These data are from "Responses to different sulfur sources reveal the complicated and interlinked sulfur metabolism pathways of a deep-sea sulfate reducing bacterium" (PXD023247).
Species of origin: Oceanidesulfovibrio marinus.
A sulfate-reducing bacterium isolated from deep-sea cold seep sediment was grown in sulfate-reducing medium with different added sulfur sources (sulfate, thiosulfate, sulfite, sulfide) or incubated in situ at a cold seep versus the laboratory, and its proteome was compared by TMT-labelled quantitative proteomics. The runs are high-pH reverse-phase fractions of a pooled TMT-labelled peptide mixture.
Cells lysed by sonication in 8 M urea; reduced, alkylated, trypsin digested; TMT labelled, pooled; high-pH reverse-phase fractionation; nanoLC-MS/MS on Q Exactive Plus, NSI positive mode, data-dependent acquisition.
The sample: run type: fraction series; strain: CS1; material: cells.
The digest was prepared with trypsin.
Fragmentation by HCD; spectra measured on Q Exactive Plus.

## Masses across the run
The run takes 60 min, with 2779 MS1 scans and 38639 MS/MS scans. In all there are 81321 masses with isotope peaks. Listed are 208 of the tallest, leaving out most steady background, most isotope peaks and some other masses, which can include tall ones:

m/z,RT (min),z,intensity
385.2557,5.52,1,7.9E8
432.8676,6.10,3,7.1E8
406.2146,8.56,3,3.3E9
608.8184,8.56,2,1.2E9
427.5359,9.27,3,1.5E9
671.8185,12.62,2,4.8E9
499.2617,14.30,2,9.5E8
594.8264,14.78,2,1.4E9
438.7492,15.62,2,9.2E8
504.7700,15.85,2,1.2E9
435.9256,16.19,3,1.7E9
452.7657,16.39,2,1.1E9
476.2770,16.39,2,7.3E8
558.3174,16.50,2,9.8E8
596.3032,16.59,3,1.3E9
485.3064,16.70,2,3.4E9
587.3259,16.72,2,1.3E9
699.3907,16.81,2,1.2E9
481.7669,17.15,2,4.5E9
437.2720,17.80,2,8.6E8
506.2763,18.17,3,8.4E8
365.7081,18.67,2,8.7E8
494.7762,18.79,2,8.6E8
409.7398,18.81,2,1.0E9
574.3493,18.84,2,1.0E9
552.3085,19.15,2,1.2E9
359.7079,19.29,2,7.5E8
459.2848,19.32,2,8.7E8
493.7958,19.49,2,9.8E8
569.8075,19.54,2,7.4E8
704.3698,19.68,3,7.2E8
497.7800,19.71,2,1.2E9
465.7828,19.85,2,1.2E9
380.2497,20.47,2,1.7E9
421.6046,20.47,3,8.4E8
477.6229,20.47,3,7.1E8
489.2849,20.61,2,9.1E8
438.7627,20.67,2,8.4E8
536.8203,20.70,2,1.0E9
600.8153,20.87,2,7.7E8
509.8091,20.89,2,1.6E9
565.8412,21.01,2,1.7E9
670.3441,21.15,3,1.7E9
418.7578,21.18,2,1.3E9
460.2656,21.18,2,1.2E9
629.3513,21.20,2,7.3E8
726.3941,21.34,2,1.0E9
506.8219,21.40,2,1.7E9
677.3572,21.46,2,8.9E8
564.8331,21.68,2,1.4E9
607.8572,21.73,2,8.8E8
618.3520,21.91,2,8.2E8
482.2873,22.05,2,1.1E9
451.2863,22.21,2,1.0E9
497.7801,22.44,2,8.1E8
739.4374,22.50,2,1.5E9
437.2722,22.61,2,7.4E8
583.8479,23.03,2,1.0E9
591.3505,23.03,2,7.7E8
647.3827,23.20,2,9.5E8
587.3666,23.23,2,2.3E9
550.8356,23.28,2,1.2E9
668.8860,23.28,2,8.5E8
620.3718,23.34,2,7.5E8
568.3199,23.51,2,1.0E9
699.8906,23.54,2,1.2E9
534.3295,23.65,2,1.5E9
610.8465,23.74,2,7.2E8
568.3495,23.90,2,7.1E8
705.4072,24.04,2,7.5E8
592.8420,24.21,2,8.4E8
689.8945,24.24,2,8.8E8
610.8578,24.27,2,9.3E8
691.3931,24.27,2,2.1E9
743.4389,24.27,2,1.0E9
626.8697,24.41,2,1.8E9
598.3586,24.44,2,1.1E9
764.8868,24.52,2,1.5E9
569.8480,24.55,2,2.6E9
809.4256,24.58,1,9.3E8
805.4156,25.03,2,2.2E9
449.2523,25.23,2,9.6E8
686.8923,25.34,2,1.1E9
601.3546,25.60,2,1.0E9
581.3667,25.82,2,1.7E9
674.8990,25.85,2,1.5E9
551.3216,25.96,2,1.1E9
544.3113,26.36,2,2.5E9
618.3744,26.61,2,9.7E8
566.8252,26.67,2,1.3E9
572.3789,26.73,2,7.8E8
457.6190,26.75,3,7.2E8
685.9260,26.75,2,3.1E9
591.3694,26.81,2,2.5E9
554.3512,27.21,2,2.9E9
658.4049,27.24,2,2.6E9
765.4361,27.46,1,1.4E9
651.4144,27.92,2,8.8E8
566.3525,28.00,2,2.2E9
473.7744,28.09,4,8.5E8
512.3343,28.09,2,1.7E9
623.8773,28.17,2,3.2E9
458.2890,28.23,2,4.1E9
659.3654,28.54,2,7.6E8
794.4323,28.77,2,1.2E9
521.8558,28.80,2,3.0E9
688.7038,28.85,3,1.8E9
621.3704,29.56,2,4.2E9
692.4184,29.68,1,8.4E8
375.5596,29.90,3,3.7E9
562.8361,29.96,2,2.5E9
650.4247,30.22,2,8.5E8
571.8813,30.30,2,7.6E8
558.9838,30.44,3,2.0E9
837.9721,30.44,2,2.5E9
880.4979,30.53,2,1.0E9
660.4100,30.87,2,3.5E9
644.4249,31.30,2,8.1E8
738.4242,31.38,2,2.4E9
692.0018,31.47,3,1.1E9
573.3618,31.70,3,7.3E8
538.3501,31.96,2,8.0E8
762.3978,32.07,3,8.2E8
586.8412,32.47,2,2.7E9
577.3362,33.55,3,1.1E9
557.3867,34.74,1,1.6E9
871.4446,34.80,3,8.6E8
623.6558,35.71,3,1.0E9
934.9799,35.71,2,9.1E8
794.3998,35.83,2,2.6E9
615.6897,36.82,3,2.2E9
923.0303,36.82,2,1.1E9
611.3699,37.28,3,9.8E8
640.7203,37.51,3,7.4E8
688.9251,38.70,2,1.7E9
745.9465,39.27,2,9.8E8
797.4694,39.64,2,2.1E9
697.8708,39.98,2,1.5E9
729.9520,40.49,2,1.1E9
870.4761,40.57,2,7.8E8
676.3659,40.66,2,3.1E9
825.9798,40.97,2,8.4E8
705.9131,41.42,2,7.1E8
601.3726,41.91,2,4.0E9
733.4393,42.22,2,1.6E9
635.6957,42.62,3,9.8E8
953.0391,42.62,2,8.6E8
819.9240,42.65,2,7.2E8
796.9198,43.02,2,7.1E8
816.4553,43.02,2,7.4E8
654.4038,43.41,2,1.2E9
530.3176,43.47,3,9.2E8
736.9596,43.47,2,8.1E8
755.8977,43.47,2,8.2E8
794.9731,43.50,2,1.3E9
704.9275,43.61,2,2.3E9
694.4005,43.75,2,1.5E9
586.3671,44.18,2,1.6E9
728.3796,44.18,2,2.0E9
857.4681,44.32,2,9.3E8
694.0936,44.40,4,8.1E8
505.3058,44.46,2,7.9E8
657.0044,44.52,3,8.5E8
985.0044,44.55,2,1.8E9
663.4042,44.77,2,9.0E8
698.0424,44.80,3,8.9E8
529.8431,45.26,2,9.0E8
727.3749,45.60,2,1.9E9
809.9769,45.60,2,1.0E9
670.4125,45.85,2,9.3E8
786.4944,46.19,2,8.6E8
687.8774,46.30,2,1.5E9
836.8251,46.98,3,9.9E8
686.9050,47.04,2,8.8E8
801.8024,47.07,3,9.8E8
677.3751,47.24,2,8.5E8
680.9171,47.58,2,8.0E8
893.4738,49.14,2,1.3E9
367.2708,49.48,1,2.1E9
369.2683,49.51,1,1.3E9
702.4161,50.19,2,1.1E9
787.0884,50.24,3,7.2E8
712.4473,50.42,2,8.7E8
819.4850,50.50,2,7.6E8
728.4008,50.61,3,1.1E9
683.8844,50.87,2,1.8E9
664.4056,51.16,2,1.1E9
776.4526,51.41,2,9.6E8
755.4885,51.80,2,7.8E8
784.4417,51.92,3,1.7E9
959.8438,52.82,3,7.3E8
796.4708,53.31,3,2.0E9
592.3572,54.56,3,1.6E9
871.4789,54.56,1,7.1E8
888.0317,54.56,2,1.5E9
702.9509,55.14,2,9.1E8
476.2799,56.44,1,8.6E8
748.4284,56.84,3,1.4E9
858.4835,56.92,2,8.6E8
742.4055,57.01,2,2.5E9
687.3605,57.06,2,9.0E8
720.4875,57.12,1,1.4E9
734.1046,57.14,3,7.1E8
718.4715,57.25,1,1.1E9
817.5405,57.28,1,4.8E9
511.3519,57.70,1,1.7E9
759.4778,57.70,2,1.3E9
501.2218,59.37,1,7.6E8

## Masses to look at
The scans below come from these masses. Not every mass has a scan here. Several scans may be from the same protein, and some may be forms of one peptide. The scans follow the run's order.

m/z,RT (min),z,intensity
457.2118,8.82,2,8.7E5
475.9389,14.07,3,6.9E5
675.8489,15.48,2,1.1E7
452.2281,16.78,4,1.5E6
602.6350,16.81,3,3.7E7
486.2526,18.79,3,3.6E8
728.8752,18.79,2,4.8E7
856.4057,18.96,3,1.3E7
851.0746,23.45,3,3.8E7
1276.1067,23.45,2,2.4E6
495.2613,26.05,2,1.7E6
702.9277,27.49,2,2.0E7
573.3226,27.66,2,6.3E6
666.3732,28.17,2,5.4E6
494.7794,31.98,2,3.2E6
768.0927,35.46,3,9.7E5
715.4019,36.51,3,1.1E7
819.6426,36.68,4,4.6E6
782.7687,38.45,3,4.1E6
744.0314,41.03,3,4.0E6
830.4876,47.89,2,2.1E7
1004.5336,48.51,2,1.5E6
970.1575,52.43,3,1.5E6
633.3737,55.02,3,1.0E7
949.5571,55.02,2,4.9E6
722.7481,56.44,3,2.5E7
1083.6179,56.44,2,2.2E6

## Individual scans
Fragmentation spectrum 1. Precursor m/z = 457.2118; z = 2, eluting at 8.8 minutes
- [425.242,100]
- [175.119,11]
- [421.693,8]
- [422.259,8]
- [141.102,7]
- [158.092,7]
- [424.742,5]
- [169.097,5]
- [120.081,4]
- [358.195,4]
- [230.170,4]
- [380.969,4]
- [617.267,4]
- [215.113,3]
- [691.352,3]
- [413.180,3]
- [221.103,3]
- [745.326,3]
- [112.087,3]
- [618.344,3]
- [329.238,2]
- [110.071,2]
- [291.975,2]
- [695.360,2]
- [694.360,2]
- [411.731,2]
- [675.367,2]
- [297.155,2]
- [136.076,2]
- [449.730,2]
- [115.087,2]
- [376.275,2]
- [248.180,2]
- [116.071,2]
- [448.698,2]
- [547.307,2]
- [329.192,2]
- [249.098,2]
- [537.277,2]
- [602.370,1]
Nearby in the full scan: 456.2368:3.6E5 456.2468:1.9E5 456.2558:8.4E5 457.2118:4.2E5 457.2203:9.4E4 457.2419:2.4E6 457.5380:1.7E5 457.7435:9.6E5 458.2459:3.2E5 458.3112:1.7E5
Peptide candidates: no reliable match

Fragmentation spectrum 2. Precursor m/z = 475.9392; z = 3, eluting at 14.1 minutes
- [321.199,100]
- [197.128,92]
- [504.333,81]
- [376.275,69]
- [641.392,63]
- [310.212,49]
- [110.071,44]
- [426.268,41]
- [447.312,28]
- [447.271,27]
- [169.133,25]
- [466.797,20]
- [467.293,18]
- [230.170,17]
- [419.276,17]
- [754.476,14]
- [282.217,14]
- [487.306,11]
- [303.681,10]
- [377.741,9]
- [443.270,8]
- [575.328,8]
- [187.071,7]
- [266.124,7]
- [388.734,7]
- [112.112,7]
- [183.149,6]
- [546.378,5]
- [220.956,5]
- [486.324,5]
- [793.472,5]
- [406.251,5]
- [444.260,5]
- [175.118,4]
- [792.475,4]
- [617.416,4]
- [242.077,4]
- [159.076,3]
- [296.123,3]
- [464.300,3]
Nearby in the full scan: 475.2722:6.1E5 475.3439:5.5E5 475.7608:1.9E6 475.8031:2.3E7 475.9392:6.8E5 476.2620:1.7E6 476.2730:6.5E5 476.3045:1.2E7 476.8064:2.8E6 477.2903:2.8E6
Peptide candidates:
- [TMT6plex]-AVTAVDQHTVR - low, 60%
- anything else - low, 40%
From: ABC transporter substrate-binding protein (E8L03_05610, A0ABX6NCW1), if the peptide is right
Fragment ions: 110.071 (Imm-H) | 230.170 (whole tag) | 175.118 (y1+)

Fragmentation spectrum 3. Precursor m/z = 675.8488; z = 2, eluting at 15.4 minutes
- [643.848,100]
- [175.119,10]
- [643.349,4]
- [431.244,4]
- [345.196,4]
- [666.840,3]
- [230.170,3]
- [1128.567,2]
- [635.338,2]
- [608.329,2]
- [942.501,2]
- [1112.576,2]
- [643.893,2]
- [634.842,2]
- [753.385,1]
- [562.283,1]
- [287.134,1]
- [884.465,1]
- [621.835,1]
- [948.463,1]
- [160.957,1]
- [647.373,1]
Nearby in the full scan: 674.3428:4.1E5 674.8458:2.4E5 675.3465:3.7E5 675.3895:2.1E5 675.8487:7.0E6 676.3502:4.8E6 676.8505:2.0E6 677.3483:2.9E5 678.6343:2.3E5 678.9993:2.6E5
Peptide candidates:
- [TMT6plex]-DNM[Oxidation]TIQVER - high, 90%
From: Phenylacetate-coenzyme A ligase (DQK91_03350, A0A6P1ZJE3)
Fragment ions: 643.848 (prec-CH4SO++) | 175.119 (y1+) | 431.244 (a2+) | 345.196 (b1+) | 666.840 (prec-H2O++) | 230.170 (whole tag) | 942.501 (y8-CH4SO+) | 1112.576 (b8-CH4SO+) | 287.134 (y2-NH3+) | 884.465 (b6-CH4SO+) | 948.463 (b6+)

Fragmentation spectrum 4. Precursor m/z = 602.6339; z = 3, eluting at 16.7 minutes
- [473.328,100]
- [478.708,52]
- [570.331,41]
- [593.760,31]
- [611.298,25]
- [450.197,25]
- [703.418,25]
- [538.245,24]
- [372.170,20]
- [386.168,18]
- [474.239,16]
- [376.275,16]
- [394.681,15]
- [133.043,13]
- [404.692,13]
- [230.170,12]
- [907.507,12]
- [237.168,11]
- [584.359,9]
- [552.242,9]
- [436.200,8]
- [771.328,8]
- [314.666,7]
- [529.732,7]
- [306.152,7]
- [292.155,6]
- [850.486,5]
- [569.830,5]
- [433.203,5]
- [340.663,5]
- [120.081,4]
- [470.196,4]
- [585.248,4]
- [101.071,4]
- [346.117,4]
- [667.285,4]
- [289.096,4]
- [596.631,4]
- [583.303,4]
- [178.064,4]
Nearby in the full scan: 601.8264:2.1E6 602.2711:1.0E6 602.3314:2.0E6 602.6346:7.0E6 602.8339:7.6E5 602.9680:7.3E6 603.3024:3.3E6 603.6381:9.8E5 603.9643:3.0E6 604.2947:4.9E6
Peptide candidates:
- [TMT6plex]-EDHC[Carbamidomethyl]QGFTEPK[TMT6plex] - very high, 99%
From: YkgJ family cysteine cluster protein (DQK91_19445, A0A6P1ZCM5)
Fragment ions: 473.328 (y2+) | 478.708 (b6++) | 593.760 (b8-H2O++) | 611.298 (b3+) | 450.197 (b5++) | 703.418 (y4+) | 386.168 (b4++) | 474.239 (b2+) | 376.275 (y1+) | 133.043 (Imm-C(cam)) | 230.170 (whole tag) | 907.507 (y6+) | 237.168 (y2++) | 584.359 (y3-H2O+) | 552.242 (b7++) | 771.328 (b4+) | 306.152 (b3++) | 850.486 (y5+) | 120.081 (Imm-F) | 470.196 (b6-NH3++) | 101.071 (Imm-Q) | 346.117 (int(C[Carbamidomethyl]QG)) | 667.285 (b9++) | 289.096 (int(C[Carbamidomethyl]Q)) | 596.631 (prec-H2O+++) | 583.303 (a3+)

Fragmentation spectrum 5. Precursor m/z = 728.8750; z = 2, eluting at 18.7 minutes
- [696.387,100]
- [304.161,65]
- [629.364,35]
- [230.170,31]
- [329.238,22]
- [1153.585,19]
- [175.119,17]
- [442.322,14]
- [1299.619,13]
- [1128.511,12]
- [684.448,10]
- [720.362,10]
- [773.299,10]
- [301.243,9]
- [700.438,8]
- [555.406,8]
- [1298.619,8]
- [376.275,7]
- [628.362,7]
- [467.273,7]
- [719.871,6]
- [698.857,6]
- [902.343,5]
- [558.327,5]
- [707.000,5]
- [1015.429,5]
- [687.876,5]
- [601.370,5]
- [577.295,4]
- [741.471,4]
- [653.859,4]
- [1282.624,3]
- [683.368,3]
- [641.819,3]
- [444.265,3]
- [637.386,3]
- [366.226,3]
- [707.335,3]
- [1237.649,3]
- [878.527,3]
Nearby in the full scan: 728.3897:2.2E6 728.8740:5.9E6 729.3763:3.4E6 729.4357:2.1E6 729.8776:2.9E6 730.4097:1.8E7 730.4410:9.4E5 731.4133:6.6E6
Peptide candidates:
- [TMT6plex]-VLIEGHC[Carbamidomethyl]DER - very high, 99%
From: Peptidoglycan-associated lipoprotein (pal, A0A6P1ZKM3)
Fragment ions: 304.161 (y2+) | 230.170 (whole tag) | 329.238 (b1+) | 1153.585 (b8+) | 175.119 (y1+) | 442.322 (b2+) | 1128.511 (y9+) | 684.448 (b4+) | 720.362 (prec-NH3++) | 773.299 (y6+) | 301.243 (a1+) | 555.406 (b3+) | 719.871 (prec-H2O++) | 902.343 (y7+) | 1015.429 (y8+) | 577.295 (b8++) | 741.471 (b5+) | 1282.624 (b9+) | 641.819 (b9++) | 878.527 (b6+)

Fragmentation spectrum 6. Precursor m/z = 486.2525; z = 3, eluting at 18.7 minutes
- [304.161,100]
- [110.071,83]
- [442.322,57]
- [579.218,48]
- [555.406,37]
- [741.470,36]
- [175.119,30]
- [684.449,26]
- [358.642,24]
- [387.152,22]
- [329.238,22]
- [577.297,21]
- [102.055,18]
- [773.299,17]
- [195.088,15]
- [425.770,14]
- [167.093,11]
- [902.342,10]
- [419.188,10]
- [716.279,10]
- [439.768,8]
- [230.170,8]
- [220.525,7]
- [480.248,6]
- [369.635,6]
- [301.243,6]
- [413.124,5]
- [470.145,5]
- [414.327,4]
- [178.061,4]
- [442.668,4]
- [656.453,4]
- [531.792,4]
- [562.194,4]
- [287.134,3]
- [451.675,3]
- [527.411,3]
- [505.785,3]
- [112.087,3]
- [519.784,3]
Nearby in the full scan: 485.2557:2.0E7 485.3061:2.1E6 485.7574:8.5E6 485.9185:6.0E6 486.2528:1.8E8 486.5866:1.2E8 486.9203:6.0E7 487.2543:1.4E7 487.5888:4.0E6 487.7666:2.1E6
The same neutral mass as scan 5, in a different charge state and at about the same time. Recurring here: that scan's b3+, b4+, b5+, b8++, y1+, y2+, y6+ and y7+.
Peptide candidates:
- [TMT6plex]-VLIEGHC[Carbamidomethyl]DER - very high, 99%
From: Peptidoglycan-associated lipoprotein (pal, A0A6P1ZKM3)
Fragment ions: 304.161 (y2+) | 110.071 (Imm-H) | 442.322 (b2+) | 579.218 (y4+) | 555.406 (b3+) | 741.470 (b5+) | 175.119 (y1+) | 684.449 (b4+) | 358.642 (y5++) | 387.152 (y6++) | 329.238 (b1+) | 577.297 (b8++) | 102.055 (Imm-E) | 773.299 (y6+) | 195.088 (int(GH)) | 167.093 (int(GH-CO)) | 902.342 (y7+) | 419.188 (y3+) | 716.279 (y5+) | 439.768 (b6++) | 230.170 (whole tag) | 480.248 (prec-H2O+++) | 301.243 (a1+) | 413.124 (int(HC[Carbamidomethyl]D)) | 470.145 (int(GHC[Carbamidomethyl]D)) | 414.327 (a2+) | 442.668 (y7-H2O++) | 656.453 (a4+) | 562.194 (y4-NH3+) | 287.134 (y2-NH3+) | 451.675 (y7++) | 527.411 (a3+) | 112.087 (Imm-R-NH3) | 519.784 (b7++)

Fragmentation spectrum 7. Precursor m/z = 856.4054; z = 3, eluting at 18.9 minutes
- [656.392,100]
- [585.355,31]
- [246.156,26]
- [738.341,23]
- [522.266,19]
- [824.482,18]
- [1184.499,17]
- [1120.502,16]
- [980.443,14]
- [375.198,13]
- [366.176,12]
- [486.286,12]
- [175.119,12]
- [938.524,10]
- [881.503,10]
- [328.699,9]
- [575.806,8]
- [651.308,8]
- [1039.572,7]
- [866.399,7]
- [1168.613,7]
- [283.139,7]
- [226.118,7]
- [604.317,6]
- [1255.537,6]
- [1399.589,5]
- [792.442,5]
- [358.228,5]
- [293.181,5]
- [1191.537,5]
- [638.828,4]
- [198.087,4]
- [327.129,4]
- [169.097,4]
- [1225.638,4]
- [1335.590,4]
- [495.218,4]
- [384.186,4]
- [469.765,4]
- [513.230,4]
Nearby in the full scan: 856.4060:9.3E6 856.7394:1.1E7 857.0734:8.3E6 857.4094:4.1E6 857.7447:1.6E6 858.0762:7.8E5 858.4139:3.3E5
Peptide candidates:
- [TMT6plex]-QQVAPAGGTEGSAGM[Oxidation]NQSEFEAR - very high, 99%
From: Peptidoglycan-associated lipoprotein (pal, A0A6P1ZKM3)
Fragment ions: 656.392 (b4+) | 585.355 (b3+) | 246.156 (y2+) | 738.341 (y6+) | 522.266 (y4+) | 824.482 (b6+) | 1184.499 (y10+) | 1120.502 (y10-CH4SO+) | 980.443 (y8+) | 375.198 (y3+) | 486.286 (b2+) | 175.119 (y1+) | 938.524 (b8+) | 881.503 (b7+) | 651.308 (y5+) | 1039.572 (b9+) | 866.399 (y7+) | 1168.613 (b10+) | 283.139 (int(PAGG)) | 226.118 (int(PAG)) | 1255.537 (y11+) | 1399.589 (y13+) | 358.228 (b1+) | 1191.537 (y11-CH4SO+) | 169.097 (int(AP)) | 1225.638 (b11+) | 1335.590 (y13-CH4SO+) | 384.186 (int(PAGGT)) | 513.230 (int(PAGGTE))

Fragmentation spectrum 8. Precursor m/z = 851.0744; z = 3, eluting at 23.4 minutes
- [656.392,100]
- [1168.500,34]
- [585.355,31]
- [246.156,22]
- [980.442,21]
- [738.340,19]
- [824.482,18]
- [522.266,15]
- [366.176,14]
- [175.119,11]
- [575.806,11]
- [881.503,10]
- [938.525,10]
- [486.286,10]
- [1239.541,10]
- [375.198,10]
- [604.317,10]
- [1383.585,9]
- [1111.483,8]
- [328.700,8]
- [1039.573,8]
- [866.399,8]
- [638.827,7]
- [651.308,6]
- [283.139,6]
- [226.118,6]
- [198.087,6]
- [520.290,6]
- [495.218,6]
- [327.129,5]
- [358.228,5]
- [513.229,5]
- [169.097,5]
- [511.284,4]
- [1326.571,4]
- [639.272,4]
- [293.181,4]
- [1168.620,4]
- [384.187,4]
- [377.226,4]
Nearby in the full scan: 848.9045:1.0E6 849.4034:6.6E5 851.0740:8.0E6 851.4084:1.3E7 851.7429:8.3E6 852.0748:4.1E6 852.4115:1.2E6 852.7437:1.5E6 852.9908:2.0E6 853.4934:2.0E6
Against scan 7, the neutral mass is about 15.99 Da lighter. Recurring here: scan 7's y1+, y2+, y3+, y4+, y5+, y6+, y7+ and y8+. Shifted by that mass: scan 7's y10+ to 1168.500, y11+ to 1239.541, y13+ to 1383.585.
Peptide candidates:
- [TMT6plex]-QQVAPAGGTEGSAGMNQSEFEAR - very high, 99%
From: Peptidoglycan-associated lipoprotein (pal, A0A6P1ZKM3)
Fragment ions: 656.392 (b4+) | 1168.500 (y10+) | 585.355 (b3+) | 246.156 (y2+) | 980.442 (y8+) | 738.340 (y6+) | 824.482 (b6+) | 522.266 (y4+) | 175.119 (y1+) | 881.503 (b7+) | 938.525 (b8+) | 486.286 (b2+) | 1239.541 (y11+) | 375.198 (y3+) | 1383.585 (y13+) | 1111.483 (y9+) | 1039.573 (b9+) | 866.399 (y7+) | 651.308 (y5+) | 283.139 (int(PAGG)) | 226.118 (int(PAG)) | 358.228 (b1+) | 513.229 (int(PAGGTE)) | 169.097 (int(AP)) | 1326.571 (y12+) | 1168.620 (b10+) | 384.187 (int(PAGGT))

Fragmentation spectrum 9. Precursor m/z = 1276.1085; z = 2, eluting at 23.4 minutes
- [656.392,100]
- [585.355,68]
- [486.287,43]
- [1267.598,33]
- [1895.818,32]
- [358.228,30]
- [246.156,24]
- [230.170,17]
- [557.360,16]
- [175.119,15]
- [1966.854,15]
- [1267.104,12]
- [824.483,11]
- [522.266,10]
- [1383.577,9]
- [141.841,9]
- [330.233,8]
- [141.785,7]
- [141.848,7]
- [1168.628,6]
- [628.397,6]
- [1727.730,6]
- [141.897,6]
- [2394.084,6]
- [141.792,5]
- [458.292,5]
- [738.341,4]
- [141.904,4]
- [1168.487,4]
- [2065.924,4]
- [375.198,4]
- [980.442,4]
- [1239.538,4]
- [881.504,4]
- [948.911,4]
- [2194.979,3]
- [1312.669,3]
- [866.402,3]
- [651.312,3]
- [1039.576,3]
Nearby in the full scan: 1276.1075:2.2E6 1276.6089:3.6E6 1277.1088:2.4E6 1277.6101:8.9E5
The same neutral mass as scan 8, at another charge and at about the same time. The peaks in common include scan 8's y2+, y3+, y4+, y5+, y6+, y7+, y8+ and y11+.
Peptide candidates:
- [TMT6plex]-QQVAPAGGTEGSAGMNQSEFEAR - very high, 99%
From: Peptidoglycan-associated lipoprotein (pal, A0A6P1ZKM3)
Fragment ions: 656.392 (b4+) | 585.355 (b3+) | 486.287 (b2+) | 1267.598 (prec-NH3++) | 1895.818 (y19+) | 358.228 (b1+) | 246.156 (y2+) | 230.170 (whole tag) | 557.360 (a3+) | 175.119 (y1+) | 1966.854 (y20+) | 1267.104 (prec-H2O++) | 824.483 (b6+) | 522.266 (y4+) | 330.233 (a1+) | 628.397 (a4+) | 1727.730 (y17+) | 458.292 (a2+) | 738.341 (y6+) | 2065.924 (y21+) | 375.198 (y3+) | 980.442 (y8+) | 1239.538 (y11+) | 881.504 (b7+) | 1312.669 (b12+) | 866.402 (y7+) | 651.312 (y5+) | 1039.576 (b9+)

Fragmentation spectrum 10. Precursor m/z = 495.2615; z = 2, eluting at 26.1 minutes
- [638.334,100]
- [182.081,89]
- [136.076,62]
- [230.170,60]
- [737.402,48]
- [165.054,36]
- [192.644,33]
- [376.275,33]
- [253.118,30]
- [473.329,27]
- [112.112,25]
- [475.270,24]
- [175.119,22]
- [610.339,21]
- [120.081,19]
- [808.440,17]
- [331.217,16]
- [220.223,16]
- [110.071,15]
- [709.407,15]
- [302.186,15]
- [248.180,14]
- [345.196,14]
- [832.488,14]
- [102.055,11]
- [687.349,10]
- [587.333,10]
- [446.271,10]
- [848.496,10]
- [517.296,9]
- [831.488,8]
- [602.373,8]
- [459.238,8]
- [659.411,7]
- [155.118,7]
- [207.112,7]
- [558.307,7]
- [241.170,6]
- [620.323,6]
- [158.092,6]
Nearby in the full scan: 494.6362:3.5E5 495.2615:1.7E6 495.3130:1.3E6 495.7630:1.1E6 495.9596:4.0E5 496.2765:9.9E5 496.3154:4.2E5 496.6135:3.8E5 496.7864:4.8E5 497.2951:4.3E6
Peptide candidates:
- [TMT6plex]-TGSYVAY - very high, 98%
From: ABC transporter substrate-binding protein (E8L03_05610, A0ABX6NCW1)
Fragment ions: 638.334 (b4+) | 182.081 (y1+) | 136.076 (Imm-Y) | 230.170 (whole tag) | 737.402 (b5+) | 253.118 (y2+) | 475.270 (b3+) | 610.339 (a4+) | 808.440 (b6+) | 331.217 (b1+) | 709.407 (a5+) | 620.323 (b4-H2O+)

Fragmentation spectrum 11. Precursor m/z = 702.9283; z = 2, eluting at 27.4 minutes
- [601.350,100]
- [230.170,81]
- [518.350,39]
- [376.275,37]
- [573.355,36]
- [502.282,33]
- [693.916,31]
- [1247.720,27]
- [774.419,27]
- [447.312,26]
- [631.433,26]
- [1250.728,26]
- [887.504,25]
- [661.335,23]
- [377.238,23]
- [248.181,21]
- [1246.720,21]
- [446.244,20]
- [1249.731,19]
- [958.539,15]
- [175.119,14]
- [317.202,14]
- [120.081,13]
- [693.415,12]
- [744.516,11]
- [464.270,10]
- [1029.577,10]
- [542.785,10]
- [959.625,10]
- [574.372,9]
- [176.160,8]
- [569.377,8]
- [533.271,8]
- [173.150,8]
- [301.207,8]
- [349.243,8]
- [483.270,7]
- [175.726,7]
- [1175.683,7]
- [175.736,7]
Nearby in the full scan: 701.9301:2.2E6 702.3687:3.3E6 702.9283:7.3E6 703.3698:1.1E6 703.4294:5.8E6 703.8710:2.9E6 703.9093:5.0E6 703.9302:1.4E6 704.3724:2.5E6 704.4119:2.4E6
Peptide candidates:
- [TMT6plex]-SESQLIAAK[TMT6plex] - very high, 99%
From: Sensory/regulatory protein RpfC (DQK91_09540, A0A6P1ZGN2)
Fragment ions: 230.170 (whole tag) | 518.350 (y3+) | 376.275 (y1+) | 693.916 (prec-H2O++) | 774.419 (b5+) | 447.312 (y2+) | 631.433 (y4+) | 887.504 (b6+) | 661.335 (b4+) | 446.244 (b2+) | 958.539 (b7+) | 317.202 (b1+) | 744.516 (y5+) | 1029.577 (b8+) | 533.271 (b3+)

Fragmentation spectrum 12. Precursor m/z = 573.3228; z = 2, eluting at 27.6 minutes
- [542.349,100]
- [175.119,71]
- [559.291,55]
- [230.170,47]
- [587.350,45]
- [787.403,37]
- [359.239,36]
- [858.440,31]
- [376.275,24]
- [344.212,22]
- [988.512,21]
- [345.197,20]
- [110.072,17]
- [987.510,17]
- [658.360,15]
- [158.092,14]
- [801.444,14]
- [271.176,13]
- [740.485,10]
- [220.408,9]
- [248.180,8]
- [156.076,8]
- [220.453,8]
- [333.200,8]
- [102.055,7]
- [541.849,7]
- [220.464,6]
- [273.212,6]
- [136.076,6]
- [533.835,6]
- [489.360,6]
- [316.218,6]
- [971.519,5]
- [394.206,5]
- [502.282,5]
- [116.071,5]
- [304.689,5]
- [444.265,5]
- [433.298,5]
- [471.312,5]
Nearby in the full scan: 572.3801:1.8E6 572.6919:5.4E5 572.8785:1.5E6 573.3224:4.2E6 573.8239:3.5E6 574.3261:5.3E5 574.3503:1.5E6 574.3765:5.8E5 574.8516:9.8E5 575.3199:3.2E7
Peptide candidates:
- [TMT6plex]-DVDVEALR - very high, 99%
From: Uncharacterized protein (E8L03_04070, A0ABX6NC20)
Fragment ions: 175.119 (y1+) | 559.291 (b3+) | 230.170 (whole tag) | 587.350 (y5+) | 787.403 (b5+) | 359.239 (y3+) | 858.440 (b6+) | 345.197 (b1+) | 658.360 (b4+) | 158.092 (y1-NH3+) | 801.444 (y7+) | 271.176 (y2-NH3+) | 102.055 (Imm-E) | 971.519 (b7+) | 444.265 (b2+)

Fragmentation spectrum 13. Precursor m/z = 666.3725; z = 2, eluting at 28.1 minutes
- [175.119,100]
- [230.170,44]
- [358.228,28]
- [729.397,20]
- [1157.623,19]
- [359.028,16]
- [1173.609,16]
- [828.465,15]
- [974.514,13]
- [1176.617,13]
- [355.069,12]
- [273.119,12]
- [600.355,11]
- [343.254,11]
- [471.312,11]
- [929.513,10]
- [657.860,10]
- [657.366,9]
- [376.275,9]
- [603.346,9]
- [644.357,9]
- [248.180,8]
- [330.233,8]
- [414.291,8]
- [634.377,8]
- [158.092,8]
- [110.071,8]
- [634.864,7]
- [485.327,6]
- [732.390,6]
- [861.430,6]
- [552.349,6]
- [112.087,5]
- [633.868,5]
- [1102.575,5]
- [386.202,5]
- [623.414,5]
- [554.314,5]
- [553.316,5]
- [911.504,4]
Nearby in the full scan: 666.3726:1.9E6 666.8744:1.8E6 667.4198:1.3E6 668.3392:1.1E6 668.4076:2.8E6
Peptide candidates:
- [TMT6plex]-QLEEVTLDR - very high, 99%
From: Recombinase family protein (E8L03_03380, A0ABX6NBQ8)
Fragment ions: 175.119 (y1+) | 230.170 (whole tag) | 358.228 (b1+) | 729.397 (b4+) | 1157.623 (b8+) | 828.465 (b5+) | 974.514 (y8+) | 273.119 (y2-NH3+) | 600.355 (b3+) | 471.312 (b2+) | 929.513 (b6+) | 657.860 (prec-NH3++) | 657.366 (prec-H2O++) | 603.346 (y5+) | 330.233 (a1+) | 158.092 (y1-NH3+) | 732.390 (y6+) | 861.430 (y7+) | 112.087 (Imm-R-NH3) | 386.202 (y3-NH3+) | 911.504 (b6-H2O+)

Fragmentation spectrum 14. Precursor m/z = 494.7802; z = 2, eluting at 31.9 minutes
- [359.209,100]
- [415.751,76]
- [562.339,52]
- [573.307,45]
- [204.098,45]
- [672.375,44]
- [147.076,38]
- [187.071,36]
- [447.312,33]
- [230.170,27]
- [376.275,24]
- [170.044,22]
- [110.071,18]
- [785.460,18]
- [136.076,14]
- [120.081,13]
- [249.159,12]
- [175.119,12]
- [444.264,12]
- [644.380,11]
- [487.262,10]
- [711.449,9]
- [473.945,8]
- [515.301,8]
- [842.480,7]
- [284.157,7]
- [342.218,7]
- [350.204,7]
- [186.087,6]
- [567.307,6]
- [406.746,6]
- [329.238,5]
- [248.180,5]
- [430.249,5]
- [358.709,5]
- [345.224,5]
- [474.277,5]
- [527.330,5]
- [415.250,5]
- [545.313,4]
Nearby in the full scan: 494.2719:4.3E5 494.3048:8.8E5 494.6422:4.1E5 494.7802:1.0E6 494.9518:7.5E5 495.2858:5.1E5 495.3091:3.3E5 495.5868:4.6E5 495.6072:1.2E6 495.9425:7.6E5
Peptide candidates:
- [TMT6plex]-VDEVLGQ - very high, 99%
From: Response regulator (DQK91_19400, A0A6P1ZAW0)
Fragment ions: 573.307 (b3+) | 204.098 (y2+) | 672.375 (b4+) | 147.076 (y1+) | 187.071 (y2-NH3+) | 230.170 (whole tag) | 785.460 (b5+) | 444.264 (b2+) | 644.380 (a4+) | 842.480 (b6+) | 186.087 (y2-H2O+) | 329.238 (b1+) | 545.313 (a3+)

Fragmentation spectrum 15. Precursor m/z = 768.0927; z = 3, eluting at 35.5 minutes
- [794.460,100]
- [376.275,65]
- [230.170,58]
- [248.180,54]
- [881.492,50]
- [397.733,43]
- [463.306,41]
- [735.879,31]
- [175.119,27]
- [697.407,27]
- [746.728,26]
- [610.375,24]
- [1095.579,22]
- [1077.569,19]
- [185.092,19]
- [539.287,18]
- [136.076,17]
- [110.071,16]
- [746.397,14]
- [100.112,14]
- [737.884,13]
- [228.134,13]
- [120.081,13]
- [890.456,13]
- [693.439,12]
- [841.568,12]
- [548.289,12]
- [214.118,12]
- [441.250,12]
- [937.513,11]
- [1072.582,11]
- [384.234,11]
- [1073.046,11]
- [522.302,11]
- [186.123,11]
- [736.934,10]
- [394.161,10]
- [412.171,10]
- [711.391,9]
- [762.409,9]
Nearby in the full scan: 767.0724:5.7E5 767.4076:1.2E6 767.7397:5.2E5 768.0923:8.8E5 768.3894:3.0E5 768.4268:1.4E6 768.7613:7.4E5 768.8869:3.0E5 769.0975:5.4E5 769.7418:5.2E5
Peptide candidates:
- VQRPLVEDASINVSPSFSK[TMT6plex] - very high, 99%
From: Translocation protein TolB (DQK91_09460, A0A6P1ZGY7)
Fragment ions: 794.460 (y5+) | 376.275 (y1+) | 230.170 (whole tag) | 881.492 (y6+) | 397.733 (y5++) | 463.306 (y2+) | 697.407 (y4+) | 610.375 (y3+) | 1095.579 (b10+) | 1077.569 (b10-H2O+) | 185.092 (int(SP)) | 539.287 (b10-H2O++) | 746.397 (b14-NH3++) | 228.134 (b2+) | 120.081 (Imm-F) | 693.439 (b6+) | 548.289 (b10++) | 214.118 (int(NV)) | 441.250 (y6++) | 937.513 (b8+) | 384.234 (b3+) | 186.123 (int(NV-CO)) | 711.391 (b13++) | 762.409 (prec-NH3+++)

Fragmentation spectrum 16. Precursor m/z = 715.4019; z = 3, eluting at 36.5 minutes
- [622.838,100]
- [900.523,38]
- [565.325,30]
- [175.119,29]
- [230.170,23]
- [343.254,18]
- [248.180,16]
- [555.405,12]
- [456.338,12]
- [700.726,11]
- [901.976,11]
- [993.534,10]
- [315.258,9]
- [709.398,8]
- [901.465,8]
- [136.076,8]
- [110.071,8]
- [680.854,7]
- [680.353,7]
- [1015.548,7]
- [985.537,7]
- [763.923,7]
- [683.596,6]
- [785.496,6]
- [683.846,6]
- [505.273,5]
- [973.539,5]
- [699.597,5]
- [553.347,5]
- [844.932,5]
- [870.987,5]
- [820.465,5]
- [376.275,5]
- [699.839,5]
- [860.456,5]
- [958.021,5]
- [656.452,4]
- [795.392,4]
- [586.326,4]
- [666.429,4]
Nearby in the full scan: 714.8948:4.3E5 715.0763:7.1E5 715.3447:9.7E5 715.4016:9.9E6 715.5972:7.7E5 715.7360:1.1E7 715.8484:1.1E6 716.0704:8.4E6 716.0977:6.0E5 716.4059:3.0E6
Peptide candidates:
- [TMT6plex]-ILVTEDDRLNQLTTQR - very high, 99%
From: Sensory/regulatory protein RpfC (DQK91_09540, A0A6P1ZGN2)
Fragment ions: 622.838 (y10++) | 900.523 (b6+) | 565.325 (y9++) | 175.119 (y1+) | 230.170 (whole tag) | 343.254 (b1+) | 555.405 (b3+) | 456.338 (b2+) | 315.258 (a1+) | 709.398 (prec-H2O+++) | 901.465 (y15++) | 680.854 (y11++ 13C) | 680.353 (y11++) | 1015.548 (b7+) | 985.537 (b15++) | 763.923 (b11++) | 785.496 (b5+) | 505.273 (y4+) | 973.539 (y8+) | 844.932 (y14++) | 870.987 (b13++) | 820.465 (b12++) | 860.456 (y7+) | 656.452 (b4+) | 795.392 (y13++) | 586.326 (b8++)

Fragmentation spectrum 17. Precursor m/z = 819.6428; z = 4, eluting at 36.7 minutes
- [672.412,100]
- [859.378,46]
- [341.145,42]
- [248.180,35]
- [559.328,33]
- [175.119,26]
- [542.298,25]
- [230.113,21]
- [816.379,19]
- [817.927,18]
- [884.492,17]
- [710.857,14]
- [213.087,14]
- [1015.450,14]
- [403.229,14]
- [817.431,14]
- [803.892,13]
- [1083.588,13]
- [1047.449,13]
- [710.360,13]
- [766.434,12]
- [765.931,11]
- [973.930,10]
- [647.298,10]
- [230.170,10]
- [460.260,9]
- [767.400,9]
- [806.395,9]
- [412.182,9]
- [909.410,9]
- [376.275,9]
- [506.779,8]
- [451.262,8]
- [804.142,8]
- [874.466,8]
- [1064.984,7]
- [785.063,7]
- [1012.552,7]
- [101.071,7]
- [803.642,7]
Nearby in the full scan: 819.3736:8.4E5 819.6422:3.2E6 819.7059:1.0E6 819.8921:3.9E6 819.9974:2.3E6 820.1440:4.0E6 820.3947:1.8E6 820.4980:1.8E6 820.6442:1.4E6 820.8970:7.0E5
Peptide candidates: no confident match

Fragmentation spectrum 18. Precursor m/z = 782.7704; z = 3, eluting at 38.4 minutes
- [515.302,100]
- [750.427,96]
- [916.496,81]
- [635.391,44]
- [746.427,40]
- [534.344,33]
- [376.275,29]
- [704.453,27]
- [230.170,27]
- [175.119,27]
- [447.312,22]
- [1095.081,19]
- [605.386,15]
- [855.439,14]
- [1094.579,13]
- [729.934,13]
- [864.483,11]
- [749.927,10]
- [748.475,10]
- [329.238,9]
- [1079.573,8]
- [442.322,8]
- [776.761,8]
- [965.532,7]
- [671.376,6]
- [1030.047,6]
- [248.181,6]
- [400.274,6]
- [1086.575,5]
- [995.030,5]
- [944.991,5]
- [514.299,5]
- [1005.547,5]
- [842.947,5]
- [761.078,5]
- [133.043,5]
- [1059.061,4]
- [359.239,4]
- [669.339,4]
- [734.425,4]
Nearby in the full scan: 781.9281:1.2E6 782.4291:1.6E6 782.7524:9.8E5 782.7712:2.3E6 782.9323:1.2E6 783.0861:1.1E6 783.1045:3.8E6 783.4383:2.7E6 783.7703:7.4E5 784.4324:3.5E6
Peptide candidates:
- [TMT6plex]-GLDPAGDK[TMT6plex]ESAANFGVALR - very high, 99%
From: Phenylacetate-coenzyme A ligase (DQK91_03350, A0A6P1ZJE3)
Fragment ions: 515.302 (b3+) | 746.427 (y12++) | 230.170 (whole tag) | 175.119 (y1+) | 855.439 (b7+) | 776.761 (prec-H2O+++) | 671.376 (b9++) | 1030.047 (b17++) | 400.274 (b2+) | 944.991 (b15++) | 1005.547 (y10+) | 842.947 (b13++) | 359.239 (y3+)

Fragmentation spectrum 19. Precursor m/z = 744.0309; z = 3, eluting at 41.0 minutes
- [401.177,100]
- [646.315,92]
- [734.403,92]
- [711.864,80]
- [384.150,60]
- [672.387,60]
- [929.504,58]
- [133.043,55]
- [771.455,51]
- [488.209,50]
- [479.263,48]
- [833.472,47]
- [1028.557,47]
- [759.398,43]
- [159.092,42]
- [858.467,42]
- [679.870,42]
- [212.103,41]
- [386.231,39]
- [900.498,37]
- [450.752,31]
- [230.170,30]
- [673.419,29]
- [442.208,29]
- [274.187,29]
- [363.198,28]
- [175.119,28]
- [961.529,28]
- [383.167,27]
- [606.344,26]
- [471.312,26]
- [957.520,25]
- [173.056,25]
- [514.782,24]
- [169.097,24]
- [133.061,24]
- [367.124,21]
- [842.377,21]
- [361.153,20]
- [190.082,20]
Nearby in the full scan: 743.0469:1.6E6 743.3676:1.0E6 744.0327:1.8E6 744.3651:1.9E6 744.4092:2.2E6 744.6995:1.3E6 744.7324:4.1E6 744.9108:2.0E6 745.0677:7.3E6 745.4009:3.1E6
Peptide candidates:
- [TMT6plex]-QISNVEGAC[Carbamidomethyl]LSPAWSPNGN - very high, 99%
From: Translocation protein TolB (DQK91_09460, A0A6P1ZGY7)
Fragment ions: 401.177 (y4+) | 384.150 (y4-NH3+) | 672.387 (b4+) | 133.043 (Imm-C(cam)) | 771.455 (b5+) | 488.209 (y5+) | 1028.557 (b8+) | 159.092 (Imm-W) | 900.498 (b6+) | 230.170 (whole tag) | 442.208 (int(SPAW)) | 383.167 (y4-H2O+) | 471.312 (b2+) | 957.520 (b7+) | 173.056 (y2-NH3+) | 133.061 (y1+) | 842.377 (y8+) | 361.153 (int(C[Carbamidomethyl]LS)) | 190.082 (y2+)

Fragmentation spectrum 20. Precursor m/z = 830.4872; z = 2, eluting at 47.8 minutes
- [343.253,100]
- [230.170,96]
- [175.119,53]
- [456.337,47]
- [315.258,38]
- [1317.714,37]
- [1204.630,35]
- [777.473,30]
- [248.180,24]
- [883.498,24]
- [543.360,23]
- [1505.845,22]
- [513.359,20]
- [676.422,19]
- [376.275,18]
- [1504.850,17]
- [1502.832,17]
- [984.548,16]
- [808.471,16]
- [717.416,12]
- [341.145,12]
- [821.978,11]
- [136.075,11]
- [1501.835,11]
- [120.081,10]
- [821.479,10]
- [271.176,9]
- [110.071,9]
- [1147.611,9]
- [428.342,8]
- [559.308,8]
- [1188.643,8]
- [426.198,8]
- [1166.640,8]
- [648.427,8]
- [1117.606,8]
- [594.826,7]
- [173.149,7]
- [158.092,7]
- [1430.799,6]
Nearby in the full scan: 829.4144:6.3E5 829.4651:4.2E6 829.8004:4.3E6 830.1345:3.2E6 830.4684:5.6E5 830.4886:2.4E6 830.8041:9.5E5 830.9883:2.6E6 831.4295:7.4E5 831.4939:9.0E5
Peptide candidates:
- [TMT6plex]-LLGYTPNEALALR - very high, 99%
From: Sensory/regulatory protein RpfC (DQK91_09540, A0A6P1ZGN2)
Fragment ions: 343.253 (b1+) | 230.170 (whole tag) | 175.119 (y1+) | 456.337 (b2+) | 315.258 (a1+) | 1317.714 (y12+) | 1204.630 (y11+) | 777.473 (b5+) | 883.498 (y8+) | 543.360 (y5+) | 513.359 (b3+) | 676.422 (b4+) | 984.548 (y9+) | 341.145 (int(PNE)) | 821.978 (prec-NH3++) | 136.075 (Imm-Y) | 821.479 (prec-H2O++) | 271.176 (y2-NH3+) | 1147.611 (y10+) | 428.342 (a2+) | 1188.643 (b9+) | 648.427 (a4+) | 1117.606 (b8+) | 158.092 (y1-NH3+)

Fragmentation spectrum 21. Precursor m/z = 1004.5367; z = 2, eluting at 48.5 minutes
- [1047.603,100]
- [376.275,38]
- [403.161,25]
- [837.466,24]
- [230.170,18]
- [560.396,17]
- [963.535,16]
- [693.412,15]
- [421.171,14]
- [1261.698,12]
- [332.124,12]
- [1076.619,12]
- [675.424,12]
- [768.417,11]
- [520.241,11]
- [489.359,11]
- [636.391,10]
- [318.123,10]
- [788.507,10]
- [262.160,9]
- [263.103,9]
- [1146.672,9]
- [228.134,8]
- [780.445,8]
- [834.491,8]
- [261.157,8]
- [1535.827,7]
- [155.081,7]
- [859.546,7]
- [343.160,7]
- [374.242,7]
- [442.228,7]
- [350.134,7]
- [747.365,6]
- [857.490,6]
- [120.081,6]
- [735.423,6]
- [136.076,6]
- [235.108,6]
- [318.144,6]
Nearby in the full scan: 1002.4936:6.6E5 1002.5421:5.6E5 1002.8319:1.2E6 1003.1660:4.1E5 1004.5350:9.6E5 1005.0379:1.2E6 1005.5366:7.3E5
Peptide candidates:
- DFSAVNLDVPIGSGPYK[TMT6plex] - very high, 99%
From: ABC transporter substrate-binding protein (E8L03_05610, A0ABX6NCW1)
Fragment ions: 1047.603 (y8+) | 376.275 (y1+) | 403.161 (b4-H2O+) | 837.466 (y6+) | 230.170 (whole tag) | 693.412 (y4+) | 421.171 (b4+) | 1261.698 (y10+) | 332.124 (b3-H2O+) | 520.241 (b5+) | 636.391 (y3+) | 263.103 (b2+) | 1146.672 (y9+) | 228.134 (int(NL)) | 780.445 (y5+) | 155.081 (int(GP)) | 343.160 (int(NLD)) | 442.228 (int(VNLD)) | 350.134 (b3+) | 747.365 (b7+) | 120.081 (Imm-F) | 136.076 (Imm-Y) | 235.108 (a2+) | 318.144 (int(GPY))

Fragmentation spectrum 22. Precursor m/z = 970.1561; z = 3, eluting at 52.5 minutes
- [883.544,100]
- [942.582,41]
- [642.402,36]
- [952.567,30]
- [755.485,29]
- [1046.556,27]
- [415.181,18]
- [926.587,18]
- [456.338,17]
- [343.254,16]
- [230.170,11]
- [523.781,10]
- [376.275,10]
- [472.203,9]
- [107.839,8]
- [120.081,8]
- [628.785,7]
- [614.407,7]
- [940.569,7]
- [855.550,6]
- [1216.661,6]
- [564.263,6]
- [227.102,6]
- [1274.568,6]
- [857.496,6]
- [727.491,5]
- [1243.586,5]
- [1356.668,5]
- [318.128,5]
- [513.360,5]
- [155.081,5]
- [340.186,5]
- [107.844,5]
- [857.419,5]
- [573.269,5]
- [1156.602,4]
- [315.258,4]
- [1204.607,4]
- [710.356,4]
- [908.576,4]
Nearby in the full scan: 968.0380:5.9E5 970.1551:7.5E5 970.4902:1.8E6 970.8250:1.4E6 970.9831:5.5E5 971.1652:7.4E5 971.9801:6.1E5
Peptide candidates:
- [TMT6plex]-TESYFSNSELASFGLPSEDELK[TMT6plex] - high, 90%
From: ABC transporter substrate-binding protein (E8L03_05610, A0ABX6NCW1)
Fragment ions: 1046.556 (y7+) | 230.170 (whole tag) | 523.781 (y7++) | 376.275 (y1+) | 120.081 (Imm-F) | 1216.661 (y9+) | 1274.568 (b9+) | 857.419 (b5+) | 710.356 (b4+)

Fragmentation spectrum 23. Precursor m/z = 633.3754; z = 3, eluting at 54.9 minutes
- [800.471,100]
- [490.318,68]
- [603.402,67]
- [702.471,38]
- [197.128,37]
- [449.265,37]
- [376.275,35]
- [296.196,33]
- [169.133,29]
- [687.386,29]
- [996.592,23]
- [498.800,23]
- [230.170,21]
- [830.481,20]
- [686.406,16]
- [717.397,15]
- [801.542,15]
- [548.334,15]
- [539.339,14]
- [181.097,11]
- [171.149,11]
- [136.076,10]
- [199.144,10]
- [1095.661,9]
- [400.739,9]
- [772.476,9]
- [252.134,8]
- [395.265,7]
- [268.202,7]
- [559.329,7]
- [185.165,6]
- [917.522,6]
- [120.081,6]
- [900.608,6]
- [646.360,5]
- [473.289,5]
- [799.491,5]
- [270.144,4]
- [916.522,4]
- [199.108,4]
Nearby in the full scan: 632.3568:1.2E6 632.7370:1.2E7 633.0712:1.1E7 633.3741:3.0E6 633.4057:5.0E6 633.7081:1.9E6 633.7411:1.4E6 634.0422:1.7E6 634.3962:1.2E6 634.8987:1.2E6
Peptide candidates:
- [TMT6plex]-TLSDALPTAIFYK[TMT6plex] - very high, 99%
From: Sensory/regulatory protein RpfC (DQK91_09540, A0A6P1ZGN2)
Fragment ions: 376.275 (y1+) | 230.170 (whole tag) | 830.481 (b6+) | 686.406 (y3+) | 717.397 (b5+) | 539.339 (y2+) | 136.076 (Imm-Y) | 120.081 (Imm-F) | 646.360 (b4+) | 799.491 (y4+)
Further peaks fit a co-eluting peptide: [TMT6plex]-TLDAGLPVVVVINK[TMT6plex] [z=3] - 490.318 (y2+) | 559.329 (b3+) | 603.402 (y3+) | 687.386 (b5+) | 702.471 (y4+) | 800.471 (b6+) | 801.542 (y5+) | 900.608 (y6+) | 996.592 (b8+) | 1095.661 (b9+)

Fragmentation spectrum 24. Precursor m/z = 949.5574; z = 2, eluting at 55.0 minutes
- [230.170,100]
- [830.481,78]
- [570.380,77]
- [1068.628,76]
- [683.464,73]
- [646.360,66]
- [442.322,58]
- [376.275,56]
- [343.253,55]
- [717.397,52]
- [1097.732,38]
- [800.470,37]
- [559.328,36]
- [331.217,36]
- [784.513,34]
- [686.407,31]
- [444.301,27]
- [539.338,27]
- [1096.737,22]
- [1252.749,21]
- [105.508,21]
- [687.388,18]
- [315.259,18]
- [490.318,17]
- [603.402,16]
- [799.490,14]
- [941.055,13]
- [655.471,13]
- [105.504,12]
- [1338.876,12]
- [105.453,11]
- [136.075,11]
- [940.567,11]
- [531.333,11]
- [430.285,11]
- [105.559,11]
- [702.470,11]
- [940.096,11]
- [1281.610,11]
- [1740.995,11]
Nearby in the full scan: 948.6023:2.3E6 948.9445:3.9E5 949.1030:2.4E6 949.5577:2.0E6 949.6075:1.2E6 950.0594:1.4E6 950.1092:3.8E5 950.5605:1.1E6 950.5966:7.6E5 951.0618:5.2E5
Same neutral mass as scan 23, at another charge and at about the same time. Shared peaks include scan 23's b4+, b5+, b6+, y1+, y2+, y3+ and y4+.
Peptide candidates:
- [TMT6plex]-TLSDALPTAIFYK[TMT6plex] - very high, 99%
From: Sensory/regulatory protein RpfC (DQK91_09540, A0A6P1ZGN2)
Fragment ions: 230.170 (whole tag) | 830.481 (b6+) | 1068.628 (y7+) | 646.360 (b4+) | 376.275 (y1+) | 717.397 (b5+) | 331.217 (b1+) | 686.407 (y3+) | 444.301 (b2+) | 539.338 (y2+) | 1252.749 (y9+) | 799.490 (y4+) | 136.075 (Imm-Y) | 531.333 (b3+)
Further peaks fit a co-eluting peptide: [TMT6plex]-TLDAGLPVVVVINK[TMT6plex] [z=2] - 490.318 (y2+) | 559.328 (b3+) | 603.402 (y3+) | 687.388 (b5+) | 702.470 (y4+) | 800.470 (b6+)

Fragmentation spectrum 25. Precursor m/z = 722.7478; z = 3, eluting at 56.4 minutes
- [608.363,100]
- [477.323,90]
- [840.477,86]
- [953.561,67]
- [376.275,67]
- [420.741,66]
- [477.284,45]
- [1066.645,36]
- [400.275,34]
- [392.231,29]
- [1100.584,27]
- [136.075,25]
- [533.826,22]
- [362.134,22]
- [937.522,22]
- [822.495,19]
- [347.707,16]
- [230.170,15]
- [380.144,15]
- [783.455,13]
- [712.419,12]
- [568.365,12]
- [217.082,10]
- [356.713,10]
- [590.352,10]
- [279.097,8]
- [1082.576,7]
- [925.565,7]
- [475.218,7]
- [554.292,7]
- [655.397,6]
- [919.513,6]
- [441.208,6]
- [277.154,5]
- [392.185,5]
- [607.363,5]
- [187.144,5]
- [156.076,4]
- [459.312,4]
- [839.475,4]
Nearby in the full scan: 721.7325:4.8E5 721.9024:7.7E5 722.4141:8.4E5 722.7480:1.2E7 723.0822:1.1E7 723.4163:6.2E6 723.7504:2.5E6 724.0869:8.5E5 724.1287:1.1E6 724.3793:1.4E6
Peptide candidates:
- [TMT6plex]-GIPASGAGLIYDTLMTK[TMT6plex] - very high, 99%
From: ABC transporter substrate-binding protein (E8L03_05610, A0ABX6NCW1)
Fragment ions: 608.363 (y3+) | 477.323 (y2+) | 840.477 (b8+) | 953.561 (b9+) | 376.275 (y1+) | 1066.645 (b10+) | 400.275 (b2+) | 1100.584 (y7+) | 136.075 (Imm-Y) | 362.134 (int(YDT-H2O)) | 937.522 (y6+) | 822.495 (y5+) | 230.170 (whole tag) | 380.144 (int(YDT)) | 783.455 (b7+) | 712.419 (b6+) | 568.365 (b4+) | 217.082 (int(DT)) | 590.352 (y3-H2O+) | 279.097 (int(YD)) | 1082.576 (y7-H2O+) | 925.565 (a9+) | 655.397 (b5+) | 919.513 (y6-H2O+) | 441.208 (int(PASGAG)) | 277.154 (int(IY)) | 459.312 (y2-H2O+)

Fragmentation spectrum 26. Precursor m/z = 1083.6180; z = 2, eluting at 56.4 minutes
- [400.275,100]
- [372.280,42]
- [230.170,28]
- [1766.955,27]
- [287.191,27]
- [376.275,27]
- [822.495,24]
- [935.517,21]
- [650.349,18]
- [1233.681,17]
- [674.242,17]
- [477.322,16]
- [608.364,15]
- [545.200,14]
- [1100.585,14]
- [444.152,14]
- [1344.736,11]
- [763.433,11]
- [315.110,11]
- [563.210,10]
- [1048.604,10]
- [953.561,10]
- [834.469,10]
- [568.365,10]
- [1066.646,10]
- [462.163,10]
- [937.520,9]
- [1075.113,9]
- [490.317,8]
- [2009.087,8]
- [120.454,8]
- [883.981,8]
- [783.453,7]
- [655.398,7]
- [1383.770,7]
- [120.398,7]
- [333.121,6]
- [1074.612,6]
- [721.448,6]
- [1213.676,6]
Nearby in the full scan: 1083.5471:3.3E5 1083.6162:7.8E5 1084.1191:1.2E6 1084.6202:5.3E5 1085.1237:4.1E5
Same neutral mass as scan 25, at another charge and at about the same time. The peaks in common include scan 25's b9+, b10+, y1+, y2+, y3+, y5+, y6+ and y7+.
Peptide candidates:
- [TMT6plex]-GIPASGAGLIYDTLMTK[TMT6plex] - very high, 99%
From: ABC transporter substrate-binding protein (E8L03_05610, A0ABX6NCW1)
Fragment ions: 400.275 (b2+) | 372.280 (a2+) | 230.170 (whole tag) | 1766.955 (y15+) | 287.191 (b1+) | 376.275 (y1+) | 822.495 (y5+) | 477.322 (y2+) | 608.364 (y3+) | 1100.585 (y7+) | 1344.736 (b12+) | 953.561 (b9+) | 568.365 (b4+) | 1066.646 (b10+) | 937.520 (y6+) | 1075.113 (prec-H2O++ 13C) | 883.981 (y15++) | 783.453 (b7+) | 655.398 (b5+) | 1383.770 (y10+) | 1074.612 (prec-H2O++) | 721.448 (y4+) | 1213.676 (y8+)

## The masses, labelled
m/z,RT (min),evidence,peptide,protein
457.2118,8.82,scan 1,unlabelled,-
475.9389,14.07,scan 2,[TMT6plex]-AVTAVDQHTVR (uncertain),"ABC transporter substrate-binding protein (A0ABX6NCW1), if the peptide is right"
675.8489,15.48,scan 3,[TMT6plex]-DNM[Oxidation]TIQVER,Phenylacetate-coenzyme A ligase (A0A6P1ZJE3)
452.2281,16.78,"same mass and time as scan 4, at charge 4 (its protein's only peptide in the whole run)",[TMT6plex]-EDHC[Carbamidomethyl]QGFTEPK[TMT6plex],YkgJ family cysteine cluster protein (A0A6P1ZCM5) (rests on one peptide)
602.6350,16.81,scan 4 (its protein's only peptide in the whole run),[TMT6plex]-EDHC[Carbamidomethyl]QGFTEPK[TMT6plex],YkgJ family cysteine cluster protein (A0A6P1ZCM5) (rests on one peptide)
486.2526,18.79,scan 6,[TMT6plex]-VLIEGHC[Carbamidomethyl]DER,pal
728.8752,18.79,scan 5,[TMT6plex]-VLIEGHC[Carbamidomethyl]DER,pal
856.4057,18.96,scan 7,[TMT6plex]-QQVAPAGGTEGSAGM[Oxidation]NQSEFEAR,pal
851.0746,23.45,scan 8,[TMT6plex]-QQVAPAGGTEGSAGMNQSEFEAR,pal
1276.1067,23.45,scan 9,[TMT6plex]-QQVAPAGGTEGSAGMNQSEFEAR,pal
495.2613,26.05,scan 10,[TMT6plex]-TGSYVAY,ABC transporter substrate-binding protein (A0ABX6NCW1)
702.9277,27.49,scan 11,[TMT6plex]-SESQLIAAK[TMT6plex],Sensory/regulatory protein RpfC (A0A6P1ZGN2)
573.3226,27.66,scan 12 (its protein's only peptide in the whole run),[TMT6plex]-DVDVEALR,Uncharacterized protein (A0ABX6NC20) (rests on one peptide)
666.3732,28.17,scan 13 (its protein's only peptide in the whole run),[TMT6plex]-QLEEVTLDR,Recombinase family protein (A0ABX6NBQ8) (rests on one peptide)
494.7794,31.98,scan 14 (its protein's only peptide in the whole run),[TMT6plex]-VDEVLGQ,Response regulator (A0A6P1ZAW0) (rests on one peptide)
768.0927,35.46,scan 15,VQRPLVEDASINVSPSFSK[TMT6plex],Translocation protein TolB (A0A6P1ZGY7)
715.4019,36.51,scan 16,[TMT6plex]-ILVTEDDRLNQLTTQR,Sensory/regulatory protein RpfC (A0A6P1ZGN2)
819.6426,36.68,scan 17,unlabelled,-
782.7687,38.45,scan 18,[TMT6plex]-GLDPAGDK[TMT6plex]ESAANFGVALR,Phenylacetate-coenzyme A ligase (A0A6P1ZJE3)
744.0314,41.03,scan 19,[TMT6plex]-QISNVEGAC[Carbamidomethyl]LSPAWSPNGN,Translocation protein TolB (A0A6P1ZGY7)
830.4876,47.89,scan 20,[TMT6plex]-LLGYTPNEALALR,Sensory/regulatory protein RpfC (A0A6P1ZGN2)
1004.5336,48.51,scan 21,DFSAVNLDVPIGSGPYK[TMT6plex],ABC transporter substrate-binding protein (A0ABX6NCW1)
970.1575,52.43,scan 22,[TMT6plex]-TESYFSNSELASFGLPSEDELK[TMT6plex],ABC transporter substrate-binding protein (A0ABX6NCW1)
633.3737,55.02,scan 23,[TMT6plex]-TLSDALPTAIFYK[TMT6plex],Sensory/regulatory protein RpfC (A0A6P1ZGN2)
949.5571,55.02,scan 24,[TMT6plex]-TLSDALPTAIFYK[TMT6plex],Sensory/regulatory protein RpfC (A0A6P1ZGN2)
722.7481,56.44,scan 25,[TMT6plex]-GIPASGAGLIYDTLMTK[TMT6plex],ABC transporter substrate-binding protein (A0ABX6NCW1)
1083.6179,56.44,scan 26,[TMT6plex]-GIPASGAGLIYDTLMTK[TMT6plex],ABC transporter substrate-binding protein (A0ABX6NCW1)

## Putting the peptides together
- Scans 3 and 18: 2 peptides of Phenylacetate-coenzyme A ligase (DQK91_03350, A0A6P1ZJE3). These scans cover residues 368-376 and 379-397 of its 429 residues.
- Scans 5, 6, 7, 8 and 9: 2 peptides of Peptidoglycan-associated lipoprotein (pal, A0A6P1ZKM3). These scans cover residues 26-48 and 94-103 of its 166 residues.
- Scans 10, 21, 22, 25 and 26: 4 peptides of ABC transporter substrate-binding protein (E8L03_05610, A0ABX6NCW1). These scans cover residues 78-94, 204-220, 226-232 and 355-376 of its 607 residues. Scan 2 may belong here too.
- Scans 11, 16, 20, 23 and 24: 4 peptides of Sensory/regulatory protein RpfC (DQK91_09540, A0A6P1ZGN2). These scans cover residues 203-215, 357-369, 450-458 and 718-733 of its 841 residues.
- Scans 15 and 19: 2 peptides of Translocation protein TolB (DQK91_09460, A0A6P1ZGY7). These scans cover residues 189-207 and 271-289 of its 423 residues.